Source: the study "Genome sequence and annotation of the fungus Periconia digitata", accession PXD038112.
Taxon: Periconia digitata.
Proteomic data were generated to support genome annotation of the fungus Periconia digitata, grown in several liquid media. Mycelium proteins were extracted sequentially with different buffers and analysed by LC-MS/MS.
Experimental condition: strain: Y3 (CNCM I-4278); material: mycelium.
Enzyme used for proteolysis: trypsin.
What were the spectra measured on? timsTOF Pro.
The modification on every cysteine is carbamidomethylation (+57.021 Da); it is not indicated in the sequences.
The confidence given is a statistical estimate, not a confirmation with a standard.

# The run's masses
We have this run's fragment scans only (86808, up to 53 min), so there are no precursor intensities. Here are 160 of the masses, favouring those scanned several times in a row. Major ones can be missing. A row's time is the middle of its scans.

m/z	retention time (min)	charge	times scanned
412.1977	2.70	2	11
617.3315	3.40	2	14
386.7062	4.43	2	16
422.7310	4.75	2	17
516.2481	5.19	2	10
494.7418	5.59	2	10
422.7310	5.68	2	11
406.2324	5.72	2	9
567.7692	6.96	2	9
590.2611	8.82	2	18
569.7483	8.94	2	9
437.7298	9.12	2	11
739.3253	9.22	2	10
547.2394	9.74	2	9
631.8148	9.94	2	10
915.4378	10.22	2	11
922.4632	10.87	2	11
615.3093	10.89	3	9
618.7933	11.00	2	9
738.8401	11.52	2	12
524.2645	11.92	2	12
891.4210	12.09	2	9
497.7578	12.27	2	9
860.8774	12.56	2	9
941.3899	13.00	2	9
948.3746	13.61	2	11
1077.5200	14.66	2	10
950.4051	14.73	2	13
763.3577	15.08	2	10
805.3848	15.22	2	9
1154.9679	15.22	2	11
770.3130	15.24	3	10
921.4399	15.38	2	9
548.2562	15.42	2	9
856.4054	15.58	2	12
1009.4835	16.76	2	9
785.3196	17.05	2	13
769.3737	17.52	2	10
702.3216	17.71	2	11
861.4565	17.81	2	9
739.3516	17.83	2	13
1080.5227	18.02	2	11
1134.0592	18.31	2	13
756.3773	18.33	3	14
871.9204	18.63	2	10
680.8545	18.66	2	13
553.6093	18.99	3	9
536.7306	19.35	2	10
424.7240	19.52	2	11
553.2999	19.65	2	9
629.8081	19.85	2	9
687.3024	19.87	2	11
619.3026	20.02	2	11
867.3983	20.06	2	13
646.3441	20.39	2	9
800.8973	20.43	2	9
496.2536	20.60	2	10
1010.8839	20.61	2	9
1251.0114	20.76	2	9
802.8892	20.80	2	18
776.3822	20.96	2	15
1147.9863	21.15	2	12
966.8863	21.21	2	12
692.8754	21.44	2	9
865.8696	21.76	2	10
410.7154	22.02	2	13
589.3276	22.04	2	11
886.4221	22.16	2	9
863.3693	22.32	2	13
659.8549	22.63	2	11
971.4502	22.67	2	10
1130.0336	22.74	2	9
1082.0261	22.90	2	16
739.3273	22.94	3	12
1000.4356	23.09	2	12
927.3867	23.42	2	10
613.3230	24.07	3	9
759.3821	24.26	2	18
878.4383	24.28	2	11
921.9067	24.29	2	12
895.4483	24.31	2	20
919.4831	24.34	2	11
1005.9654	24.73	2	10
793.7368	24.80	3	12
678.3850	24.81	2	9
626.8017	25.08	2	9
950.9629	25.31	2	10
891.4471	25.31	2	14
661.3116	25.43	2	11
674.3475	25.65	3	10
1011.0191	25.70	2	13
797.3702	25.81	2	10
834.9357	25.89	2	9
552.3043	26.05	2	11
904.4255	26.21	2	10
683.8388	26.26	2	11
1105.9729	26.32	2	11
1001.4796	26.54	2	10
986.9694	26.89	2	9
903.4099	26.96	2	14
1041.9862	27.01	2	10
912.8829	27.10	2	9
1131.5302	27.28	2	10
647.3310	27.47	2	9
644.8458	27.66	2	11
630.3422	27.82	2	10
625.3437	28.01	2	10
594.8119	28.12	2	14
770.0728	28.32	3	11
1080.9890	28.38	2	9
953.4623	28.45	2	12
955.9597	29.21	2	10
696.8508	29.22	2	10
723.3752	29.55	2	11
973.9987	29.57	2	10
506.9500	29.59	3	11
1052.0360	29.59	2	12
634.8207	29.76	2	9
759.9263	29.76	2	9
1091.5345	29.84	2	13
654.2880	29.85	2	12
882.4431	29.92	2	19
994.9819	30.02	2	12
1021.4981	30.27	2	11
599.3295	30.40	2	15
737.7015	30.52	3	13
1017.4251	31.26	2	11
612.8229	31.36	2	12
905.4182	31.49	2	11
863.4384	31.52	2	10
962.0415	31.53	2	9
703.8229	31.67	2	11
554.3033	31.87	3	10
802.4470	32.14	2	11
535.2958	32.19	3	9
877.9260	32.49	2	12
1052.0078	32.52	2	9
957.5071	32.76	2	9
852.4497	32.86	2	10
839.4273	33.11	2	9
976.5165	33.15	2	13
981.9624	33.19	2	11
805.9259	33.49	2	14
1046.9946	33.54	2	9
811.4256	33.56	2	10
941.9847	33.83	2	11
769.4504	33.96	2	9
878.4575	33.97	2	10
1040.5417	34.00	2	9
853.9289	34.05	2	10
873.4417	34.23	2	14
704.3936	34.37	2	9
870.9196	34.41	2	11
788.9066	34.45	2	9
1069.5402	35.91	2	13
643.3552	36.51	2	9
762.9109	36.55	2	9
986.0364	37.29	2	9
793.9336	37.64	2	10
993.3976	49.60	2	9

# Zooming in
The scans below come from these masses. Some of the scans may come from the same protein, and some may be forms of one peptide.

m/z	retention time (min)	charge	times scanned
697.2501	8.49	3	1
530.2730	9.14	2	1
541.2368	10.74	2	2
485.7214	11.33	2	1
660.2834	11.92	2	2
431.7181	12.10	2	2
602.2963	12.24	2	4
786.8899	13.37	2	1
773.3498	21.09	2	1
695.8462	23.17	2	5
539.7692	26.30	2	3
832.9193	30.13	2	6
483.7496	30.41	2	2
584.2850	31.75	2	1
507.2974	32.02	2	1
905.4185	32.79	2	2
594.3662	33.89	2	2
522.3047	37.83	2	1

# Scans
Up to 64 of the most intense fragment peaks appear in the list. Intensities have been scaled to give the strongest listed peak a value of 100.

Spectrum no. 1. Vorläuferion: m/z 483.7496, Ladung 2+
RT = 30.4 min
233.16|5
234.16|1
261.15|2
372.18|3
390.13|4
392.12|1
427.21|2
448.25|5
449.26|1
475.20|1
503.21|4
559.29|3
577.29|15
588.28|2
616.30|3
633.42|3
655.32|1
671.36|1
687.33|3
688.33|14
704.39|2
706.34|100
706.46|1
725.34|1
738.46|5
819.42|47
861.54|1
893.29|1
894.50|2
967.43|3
Best hit: FLEEMLGK
Conf.: fairly confident
Source protein: glutathione transferase (PDIGIT_LOCUS9699, A0A9W4UIH4)
Labelled peaks:
577.29	y5
706.34	y6
819.42	y7
559.29	y5-H2O
688.33	y6-H2O
503.21	internal LEEM

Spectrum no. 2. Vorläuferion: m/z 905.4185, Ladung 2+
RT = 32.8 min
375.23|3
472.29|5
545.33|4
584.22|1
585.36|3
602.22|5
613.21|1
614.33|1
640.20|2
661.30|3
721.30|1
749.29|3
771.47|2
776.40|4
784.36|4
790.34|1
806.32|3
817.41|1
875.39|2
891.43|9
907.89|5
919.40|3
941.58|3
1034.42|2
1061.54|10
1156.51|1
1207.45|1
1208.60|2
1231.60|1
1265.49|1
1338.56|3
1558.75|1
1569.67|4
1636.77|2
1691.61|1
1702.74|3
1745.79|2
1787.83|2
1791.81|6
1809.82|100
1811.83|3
Best hit: LEEDDFGIDCAGIVTR
Conf.: confident
Source protein: Polyketide synthase (PDIGIT_LOCUS2451, A0A9W4U5Z2)
Labelled peaks:
375.23	y3
545.33	y5
776.40	y7
891.43	y8
1061.54	y10
1208.60	y11
784.36	y14(2+)
602.22	b5
749.29	b6
806.32	b7
919.40	b8
1034.42	b9
1265.49	b11
584.22	b5-H2O
721.30	a6
1809.82	prec

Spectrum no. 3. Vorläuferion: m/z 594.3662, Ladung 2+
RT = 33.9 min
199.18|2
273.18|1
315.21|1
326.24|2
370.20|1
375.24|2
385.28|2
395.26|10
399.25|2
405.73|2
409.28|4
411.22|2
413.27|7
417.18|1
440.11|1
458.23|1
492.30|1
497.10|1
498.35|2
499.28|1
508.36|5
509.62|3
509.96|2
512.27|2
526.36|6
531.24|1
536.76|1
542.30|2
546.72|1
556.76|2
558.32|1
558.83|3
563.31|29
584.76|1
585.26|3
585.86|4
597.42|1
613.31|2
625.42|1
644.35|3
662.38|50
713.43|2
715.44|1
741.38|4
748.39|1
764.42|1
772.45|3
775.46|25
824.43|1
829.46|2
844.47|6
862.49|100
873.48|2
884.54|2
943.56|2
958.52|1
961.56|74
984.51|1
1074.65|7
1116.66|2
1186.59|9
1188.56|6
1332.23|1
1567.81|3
Best hit: LLVSLVTSSIR
Conf.: confident
Source protein: glutathione transferase (PDIGIT_LOCUS9699, A0A9W4UIH4)
Labelled peaks:
375.24	y3
563.31	y5
662.38	y6
775.46	y7
862.49	y8
961.56	y9
1074.65	y10
326.24	b3
413.27	b4
526.36	b5
625.42	b6
644.35	y6-H2O
844.47	y8-H2O
943.56	y9-H2O
395.26	b4-H2O
199.18	a2
385.28	a4
585.86	prec-NH3(2+)
399.25	internal VSLV

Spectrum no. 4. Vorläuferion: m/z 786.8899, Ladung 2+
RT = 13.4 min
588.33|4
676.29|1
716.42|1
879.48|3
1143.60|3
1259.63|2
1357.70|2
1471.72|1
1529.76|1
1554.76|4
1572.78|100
Best hit: TNVDTYYKPGSTVK
Conf.: fairly confident
Source protein: Polyketide synthase (PDIGIT_LOCUS2451, A0A9W4U5Z2)
Labelled peaks:
588.33	y6
716.42	y7
879.48	y8
1143.60	y10
1357.70	y12
1471.72	y13
676.29	b6-H2O
1572.78	prec

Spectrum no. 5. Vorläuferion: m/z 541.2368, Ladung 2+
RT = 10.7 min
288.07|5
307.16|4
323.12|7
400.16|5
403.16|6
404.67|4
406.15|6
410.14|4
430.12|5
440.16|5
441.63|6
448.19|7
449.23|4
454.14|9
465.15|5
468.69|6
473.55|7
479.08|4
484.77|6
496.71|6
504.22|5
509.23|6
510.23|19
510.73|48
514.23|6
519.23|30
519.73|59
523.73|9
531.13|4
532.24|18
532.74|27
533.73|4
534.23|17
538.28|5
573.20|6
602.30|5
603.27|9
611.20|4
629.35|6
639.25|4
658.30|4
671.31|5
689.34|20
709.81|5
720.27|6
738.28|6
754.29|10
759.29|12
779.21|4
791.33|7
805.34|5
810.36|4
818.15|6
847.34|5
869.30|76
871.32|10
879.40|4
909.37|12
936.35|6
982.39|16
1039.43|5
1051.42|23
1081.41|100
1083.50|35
Best hit: unknown

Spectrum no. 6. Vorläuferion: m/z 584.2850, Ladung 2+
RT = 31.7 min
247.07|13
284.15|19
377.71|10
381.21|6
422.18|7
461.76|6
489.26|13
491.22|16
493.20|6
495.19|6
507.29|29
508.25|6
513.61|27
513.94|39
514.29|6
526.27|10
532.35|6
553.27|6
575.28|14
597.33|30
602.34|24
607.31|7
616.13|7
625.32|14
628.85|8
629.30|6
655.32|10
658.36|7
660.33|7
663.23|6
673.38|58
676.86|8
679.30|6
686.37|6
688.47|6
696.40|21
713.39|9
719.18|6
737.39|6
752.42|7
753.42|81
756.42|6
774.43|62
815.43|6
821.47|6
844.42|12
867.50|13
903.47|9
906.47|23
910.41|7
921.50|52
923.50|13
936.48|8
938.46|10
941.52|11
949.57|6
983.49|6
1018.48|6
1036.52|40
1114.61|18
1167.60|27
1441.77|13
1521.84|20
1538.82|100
Best hit: MDFTALDINK
Conf.: confident
Source protein: Polyketide synthase (PDIGIT_LOCUS2451, A0A9W4U5Z2)
Labelled peaks:
489.26	y4
602.34	y5
673.38	y6
774.43	y7
921.50	y8
1036.52	y9
247.07	b2
495.19	b4
679.30	b6
756.42	y7-H2O
903.47	y8-H2O
575.28	prec-H2O(2+)

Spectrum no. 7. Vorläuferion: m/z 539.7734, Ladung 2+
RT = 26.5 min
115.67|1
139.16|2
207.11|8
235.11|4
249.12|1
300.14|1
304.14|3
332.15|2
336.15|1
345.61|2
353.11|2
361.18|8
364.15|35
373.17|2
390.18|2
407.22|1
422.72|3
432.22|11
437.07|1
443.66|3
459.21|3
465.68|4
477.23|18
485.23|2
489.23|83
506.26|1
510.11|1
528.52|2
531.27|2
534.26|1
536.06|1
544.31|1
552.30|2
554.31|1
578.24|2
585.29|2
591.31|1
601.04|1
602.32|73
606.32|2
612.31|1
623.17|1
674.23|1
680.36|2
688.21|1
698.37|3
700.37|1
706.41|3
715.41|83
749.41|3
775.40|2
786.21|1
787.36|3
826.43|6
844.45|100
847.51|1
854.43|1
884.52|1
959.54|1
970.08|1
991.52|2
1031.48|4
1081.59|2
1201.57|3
Best hit: no confident match

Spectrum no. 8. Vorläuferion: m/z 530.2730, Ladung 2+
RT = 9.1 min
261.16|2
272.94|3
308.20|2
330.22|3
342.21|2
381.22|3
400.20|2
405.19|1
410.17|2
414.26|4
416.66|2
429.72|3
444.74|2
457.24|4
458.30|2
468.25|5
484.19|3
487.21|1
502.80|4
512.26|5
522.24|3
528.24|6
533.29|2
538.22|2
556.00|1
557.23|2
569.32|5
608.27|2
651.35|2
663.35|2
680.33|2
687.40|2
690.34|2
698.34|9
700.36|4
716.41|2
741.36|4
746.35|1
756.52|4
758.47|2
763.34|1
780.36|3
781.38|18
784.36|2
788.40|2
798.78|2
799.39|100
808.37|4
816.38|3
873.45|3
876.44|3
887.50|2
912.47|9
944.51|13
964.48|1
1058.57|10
Best hit: FLTETSHPK
Conf.: confident
Source protein: glutathione transferase (PDIGIT_LOCUS9699, A0A9W4UIH4)
Labelled peaks:
381.22	y3
468.25	y4
698.34	y6
799.39	y7
400.20	y7(2+)
912.47	y8
261.16	b2
816.38	b7
680.33	y6-H2O
781.38	y7-H2O

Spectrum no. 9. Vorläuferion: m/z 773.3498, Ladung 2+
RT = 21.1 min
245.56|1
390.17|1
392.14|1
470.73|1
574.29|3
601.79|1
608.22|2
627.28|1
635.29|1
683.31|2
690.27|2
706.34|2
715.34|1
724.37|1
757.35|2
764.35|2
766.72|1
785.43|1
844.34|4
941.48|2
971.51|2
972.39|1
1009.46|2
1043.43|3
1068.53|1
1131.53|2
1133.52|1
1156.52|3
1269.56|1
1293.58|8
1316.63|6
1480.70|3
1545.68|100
Best hit: FEDVDTHQALHAY
Conf.: confident
Source protein: Polyketide synthase (PDIGIT_LOCUS2451, A0A9W4U5Z2)
Labelled peaks:
390.17	y3
574.29	y5
470.73	y8(2+)
1269.56	y11
635.29	y11(2+)
392.14	b3
844.34	b7
972.39	b8
1043.43	b9
1156.52	b10
1293.58	b11
764.35	prec-H2O(2+)
1545.68	prec

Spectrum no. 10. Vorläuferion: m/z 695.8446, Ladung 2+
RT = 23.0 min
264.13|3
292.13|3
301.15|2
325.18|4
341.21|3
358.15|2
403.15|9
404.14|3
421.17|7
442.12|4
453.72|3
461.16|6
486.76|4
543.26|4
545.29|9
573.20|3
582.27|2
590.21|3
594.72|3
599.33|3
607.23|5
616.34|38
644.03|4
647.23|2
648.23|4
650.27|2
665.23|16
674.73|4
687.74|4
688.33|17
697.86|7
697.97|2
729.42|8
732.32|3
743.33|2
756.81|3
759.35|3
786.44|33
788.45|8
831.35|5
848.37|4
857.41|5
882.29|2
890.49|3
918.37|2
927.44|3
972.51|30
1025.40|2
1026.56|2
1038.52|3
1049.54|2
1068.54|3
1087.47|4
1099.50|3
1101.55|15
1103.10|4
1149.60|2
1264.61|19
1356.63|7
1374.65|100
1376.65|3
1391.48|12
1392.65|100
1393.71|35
Best hit: not identified
A peptide near this m/z would explain some peaks: QYEGEGLAQELR, 2+, precursor 696.84. Ions: b2 292.13, b3 421.17, b5 607.23, y6 729.42, y9 972.51, y10 1101.55, y11 1264.61

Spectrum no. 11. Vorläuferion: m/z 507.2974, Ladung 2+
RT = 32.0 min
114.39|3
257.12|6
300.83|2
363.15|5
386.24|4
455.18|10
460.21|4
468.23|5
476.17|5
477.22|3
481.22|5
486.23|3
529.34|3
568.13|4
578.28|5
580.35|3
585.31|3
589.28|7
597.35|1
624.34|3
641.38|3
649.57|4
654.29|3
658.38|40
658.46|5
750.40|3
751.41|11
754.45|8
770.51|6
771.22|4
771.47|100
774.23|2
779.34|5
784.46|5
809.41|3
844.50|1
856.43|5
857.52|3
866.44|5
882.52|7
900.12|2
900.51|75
Best hit: IELEQILR
Conf.: doubtful
Source protein: Polyketide synthase (PDIGIT_LOCUS2451, A0A9W4U5Z2), if the peptide is right
Labelled peaks:
529.34	y4
658.38	y5
771.47	y6
386.24	y6(2+)
900.51	y7
754.45	y6-NH3
882.52	y7-H2O

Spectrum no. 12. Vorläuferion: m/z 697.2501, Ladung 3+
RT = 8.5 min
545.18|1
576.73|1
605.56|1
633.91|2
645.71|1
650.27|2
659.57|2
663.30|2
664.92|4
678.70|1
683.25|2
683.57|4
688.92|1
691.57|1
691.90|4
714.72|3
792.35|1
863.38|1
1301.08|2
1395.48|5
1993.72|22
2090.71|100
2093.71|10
Best hit: none found

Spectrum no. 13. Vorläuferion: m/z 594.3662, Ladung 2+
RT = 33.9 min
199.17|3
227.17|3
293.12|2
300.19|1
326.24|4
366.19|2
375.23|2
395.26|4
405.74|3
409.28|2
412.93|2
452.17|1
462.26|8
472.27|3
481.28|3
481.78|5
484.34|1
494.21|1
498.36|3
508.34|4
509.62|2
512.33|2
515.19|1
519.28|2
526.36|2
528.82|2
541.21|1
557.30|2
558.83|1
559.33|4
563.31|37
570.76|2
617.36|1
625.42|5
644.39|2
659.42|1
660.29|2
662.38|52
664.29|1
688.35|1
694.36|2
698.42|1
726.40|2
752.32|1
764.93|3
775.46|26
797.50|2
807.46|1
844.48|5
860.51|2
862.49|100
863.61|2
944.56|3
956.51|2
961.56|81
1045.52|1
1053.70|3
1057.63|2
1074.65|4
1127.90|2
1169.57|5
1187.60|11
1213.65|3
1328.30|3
Same precursor as scan 3 and at about the same time. Recurring here: that scan's b6, y3, y5, y6, y7, y8, y9 and y10.
Best hit: LLVSLVTSSIR
Conf.: confident
Source protein: glutathione transferase (PDIGIT_LOCUS9699, A0A9W4UIH4)
Labelled peaks:
375.23	y3
462.26	y4
563.31	y5
662.38	y6
775.46	y7
862.49	y8
961.56	y9
481.28	y9(2+)
1074.65	y10
326.24	b3
526.36	b5
625.42	b6
844.48	y8-H2O
472.27	y9-H2O(2+)
528.82	y10-H2O(2+)
395.26	b4-H2O
508.34	b5-H2O
498.36	a5

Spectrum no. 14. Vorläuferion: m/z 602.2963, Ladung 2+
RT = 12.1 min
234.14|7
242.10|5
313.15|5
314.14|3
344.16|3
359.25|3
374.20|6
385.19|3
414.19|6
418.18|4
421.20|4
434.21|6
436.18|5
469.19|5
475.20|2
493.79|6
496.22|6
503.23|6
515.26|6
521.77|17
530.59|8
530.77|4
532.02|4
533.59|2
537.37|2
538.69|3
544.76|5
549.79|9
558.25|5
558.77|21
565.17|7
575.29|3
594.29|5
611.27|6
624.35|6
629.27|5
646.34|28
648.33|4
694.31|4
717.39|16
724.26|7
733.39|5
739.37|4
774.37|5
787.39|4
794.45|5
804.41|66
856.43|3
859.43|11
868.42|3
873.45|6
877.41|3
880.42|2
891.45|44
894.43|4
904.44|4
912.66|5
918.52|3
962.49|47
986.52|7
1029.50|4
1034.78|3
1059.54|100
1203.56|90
Best hit: SGPASSAASDVVR
Conf.: confident
Source protein: Polyketide synthase (PDIGIT_LOCUS2451, A0A9W4U5Z2)
Labelled peaks:
646.34	y6
717.39	y7
804.41	y8
891.45	y9
962.49	y10
1059.54	y11
558.77	y12(2+)
313.15	b4
558.25	b7
629.27	b8
1029.50	b12
787.39	y8-NH3
873.45	y9-H2O
521.77	y11-NH3(2+)
549.79	y12-H2O(2+)
469.19	b6-H2O
611.27	b8-H2O
414.19	internal PASSA

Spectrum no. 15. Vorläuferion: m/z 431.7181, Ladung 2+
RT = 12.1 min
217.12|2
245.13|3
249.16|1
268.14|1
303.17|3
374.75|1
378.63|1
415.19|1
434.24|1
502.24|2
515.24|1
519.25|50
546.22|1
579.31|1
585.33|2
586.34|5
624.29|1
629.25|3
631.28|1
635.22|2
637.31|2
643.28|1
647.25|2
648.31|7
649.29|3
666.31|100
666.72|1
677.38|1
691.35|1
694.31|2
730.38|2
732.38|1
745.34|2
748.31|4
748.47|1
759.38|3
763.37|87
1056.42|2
Best hit: VPFSEAGR
Conf.: fairly confident
Source protein: glutathione transferase (PDIGIT_LOCUS9699, A0A9W4UIH4)
Labelled peaks:
303.17	y3
519.25	y5
666.31	y6
763.37	y7
415.19	y4-NH3
648.31	y6-H2O
649.29	y6-NH3

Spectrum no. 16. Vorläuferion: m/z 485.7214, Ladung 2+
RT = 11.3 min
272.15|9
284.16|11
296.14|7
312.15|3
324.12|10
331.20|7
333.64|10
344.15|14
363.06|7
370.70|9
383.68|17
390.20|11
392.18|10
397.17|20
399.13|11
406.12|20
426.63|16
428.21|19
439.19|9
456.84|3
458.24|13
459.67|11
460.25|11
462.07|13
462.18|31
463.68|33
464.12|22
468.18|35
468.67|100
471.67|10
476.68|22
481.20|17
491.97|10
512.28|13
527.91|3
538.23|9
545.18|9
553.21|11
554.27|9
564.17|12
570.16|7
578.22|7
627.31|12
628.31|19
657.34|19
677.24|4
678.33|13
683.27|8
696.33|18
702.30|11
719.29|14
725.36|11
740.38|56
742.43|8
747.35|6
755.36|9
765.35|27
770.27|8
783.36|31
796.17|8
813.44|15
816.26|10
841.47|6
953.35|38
Best hit: DDLDDIHK
Conf.: leaning
Source protein: Inositol-1-monophosphatase (PDIGIT_LOCUS13239, A0A9W4XVZ6), if the peptide is right
Labelled peaks:
512.28	y4
627.31	y5
740.38	y6
370.70	y6(2+)
428.21	y7(2+)
344.15	b3

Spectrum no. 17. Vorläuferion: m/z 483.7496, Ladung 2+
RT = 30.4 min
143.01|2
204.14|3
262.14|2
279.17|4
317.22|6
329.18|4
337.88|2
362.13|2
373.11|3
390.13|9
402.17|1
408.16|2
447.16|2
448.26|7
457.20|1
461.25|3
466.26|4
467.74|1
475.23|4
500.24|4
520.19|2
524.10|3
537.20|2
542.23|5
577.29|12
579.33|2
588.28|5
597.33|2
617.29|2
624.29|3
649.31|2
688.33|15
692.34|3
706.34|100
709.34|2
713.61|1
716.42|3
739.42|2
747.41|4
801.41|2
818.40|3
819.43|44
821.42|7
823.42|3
Same precursor as scan 1 and at about the same time. The peaks in common include that scan's y5, y6 and y7.
Best hit: FLEEMLGK
Conf.: confident
Source protein: glutathione transferase (PDIGIT_LOCUS9699, A0A9W4UIH4)
Labelled peaks:
204.14	y2
317.22	y3
448.26	y4
577.29	y5
706.34	y6
819.43	y7
688.33	y6-H2O
801.41	y7-H2O
475.23	prec-NH3(2+)
390.13	internal EEM

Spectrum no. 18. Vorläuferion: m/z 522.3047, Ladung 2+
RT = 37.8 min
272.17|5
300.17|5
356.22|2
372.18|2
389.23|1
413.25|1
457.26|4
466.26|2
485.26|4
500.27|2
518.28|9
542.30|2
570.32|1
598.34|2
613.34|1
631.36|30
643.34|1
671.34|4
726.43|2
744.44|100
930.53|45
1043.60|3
Best hit: IWLLEELK
Conf.: confident
Source protein: glutathione transferase (PDIGIT_LOCUS9699, A0A9W4UIH4)
Labelled peaks:
389.23	y3
518.28	y4
631.36	y5
744.44	y6
930.53	y7
300.17	b2
413.25	b3
500.27	y4-H2O
613.34	y5-H2O
726.43	y6-H2O
457.26	y7-NH3(2+)
272.17	a2
1043.60	prec
356.22	internal LLE
485.26	internal LLEE

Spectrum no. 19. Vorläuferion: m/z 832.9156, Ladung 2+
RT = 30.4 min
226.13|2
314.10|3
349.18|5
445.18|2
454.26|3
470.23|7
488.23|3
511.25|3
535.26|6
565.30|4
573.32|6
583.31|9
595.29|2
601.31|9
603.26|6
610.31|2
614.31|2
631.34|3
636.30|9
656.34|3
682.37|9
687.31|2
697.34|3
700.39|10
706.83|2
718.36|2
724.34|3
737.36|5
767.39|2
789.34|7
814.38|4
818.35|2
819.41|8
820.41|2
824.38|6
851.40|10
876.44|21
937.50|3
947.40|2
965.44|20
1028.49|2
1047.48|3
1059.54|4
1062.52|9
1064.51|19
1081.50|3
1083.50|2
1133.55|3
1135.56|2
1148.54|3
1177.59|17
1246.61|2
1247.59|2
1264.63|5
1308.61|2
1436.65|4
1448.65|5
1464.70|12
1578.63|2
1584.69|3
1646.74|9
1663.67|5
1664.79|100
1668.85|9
Best hit: SLAESLVNNTTWSSR
Conf.: confident
Source protein: Polyketide synthase (PDIGIT_LOCUS2451, A0A9W4U5Z2)
Labelled peaks:
349.18	y3
535.26	y4
636.30	y5
737.36	y6
851.40	y7
965.44	y8
1064.51	y9
1177.59	y10
1264.63	y11
697.34	y12(2+)
1464.70	y13
601.31	b6
700.39	b7
1047.48	y9-NH3
1246.61	y11-H2O
724.34	y13-NH3(2+)
470.23	b5-H2O
583.31	b6-H2O
682.37	b7-H2O
573.32	a6

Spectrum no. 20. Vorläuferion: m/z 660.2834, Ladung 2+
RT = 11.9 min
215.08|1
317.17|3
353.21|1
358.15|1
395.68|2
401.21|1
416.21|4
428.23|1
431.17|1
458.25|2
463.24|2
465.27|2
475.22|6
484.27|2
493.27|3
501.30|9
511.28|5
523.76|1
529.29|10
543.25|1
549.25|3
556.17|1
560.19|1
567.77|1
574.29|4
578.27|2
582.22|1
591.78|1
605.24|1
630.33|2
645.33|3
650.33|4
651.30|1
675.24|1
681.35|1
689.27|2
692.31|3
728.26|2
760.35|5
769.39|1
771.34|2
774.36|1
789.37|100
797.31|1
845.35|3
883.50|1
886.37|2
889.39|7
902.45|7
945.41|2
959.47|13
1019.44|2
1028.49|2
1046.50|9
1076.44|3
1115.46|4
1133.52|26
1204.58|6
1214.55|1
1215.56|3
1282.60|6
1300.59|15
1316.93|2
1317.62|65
Best hit: SVDEEDAVANDR
Conf.: fairly confident
Source protein: Polyketide synthase (PDIGIT_LOCUS2451, A0A9W4U5Z2)
Labelled peaks:
475.22	y4
574.29	y5
645.33	y6
760.35	y7
889.39	y8
431.17	b4
675.24	b6
845.35	b8
1115.46	y10-H2O
728.26	b7-H2O

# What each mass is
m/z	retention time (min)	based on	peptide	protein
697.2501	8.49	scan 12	not assigned	-
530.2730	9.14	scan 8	FLTETSHPK	glutathione transferase (A0A9W4UIH4)
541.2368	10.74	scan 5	not assigned	-
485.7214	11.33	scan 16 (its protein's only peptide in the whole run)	DDLDDIHK (uncertain)	Inositol-1-monophosphatase (A0A9W4XVZ6), if the peptide is right (rests on one peptide)
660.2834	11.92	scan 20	SVDEEDAVANDR	Polyketide synthase (A0A9W4U5Z2)
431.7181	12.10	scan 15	VPFSEAGR	glutathione transferase (A0A9W4UIH4)
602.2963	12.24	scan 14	SGPASSAASDVVR	Polyketide synthase (A0A9W4U5Z2)
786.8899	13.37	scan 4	TNVDTYYKPGSTVK	Polyketide synthase (A0A9W4U5Z2)
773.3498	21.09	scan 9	FEDVDTHQALHAY	Polyketide synthase (A0A9W4U5Z2)
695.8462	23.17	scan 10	not assigned	-
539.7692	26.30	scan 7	not assigned	-
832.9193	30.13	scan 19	SLAESLVNNTTWSSR	Polyketide synthase (A0A9W4U5Z2)
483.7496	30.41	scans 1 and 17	FLEEMLGK	glutathione transferase (A0A9W4UIH4)
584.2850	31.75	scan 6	MDFTALDINK	Polyketide synthase (A0A9W4U5Z2)
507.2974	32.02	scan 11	IELEQILR (only a guess)	Polyketide synthase (A0A9W4U5Z2), if the peptide is right
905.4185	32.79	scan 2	LEEDDFGIDCAGIVTR	Polyketide synthase (A0A9W4U5Z2)
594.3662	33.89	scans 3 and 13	LLVSLVTSSIR	glutathione transferase (A0A9W4UIH4)
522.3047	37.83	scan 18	IWLLEELK	glutathione transferase (A0A9W4UIH4)

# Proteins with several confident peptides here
- Scans 1, 3, 8, 13, 15, 17 and 18: 5 peptides of glutathione transferase (PDIGIT_LOCUS9699, A0A9W4UIH4). These scans cover residues 23-30, 131-141, 175-182, 213-221 and 251-258 of its 259 residues.
- Scans 2, 4, 6, 9, 14, 19 and 20: 7 peptides of Polyketide synthase (PDIGIT_LOCUS2451, A0A9W4U5Z2). These scans cover residues 42-55, 1295-1306, 1495-1504, 1648-1662, 1880-1895, 2208-2220 and 2481-2493 of its 2541 residues. Scan 11 may belong here too.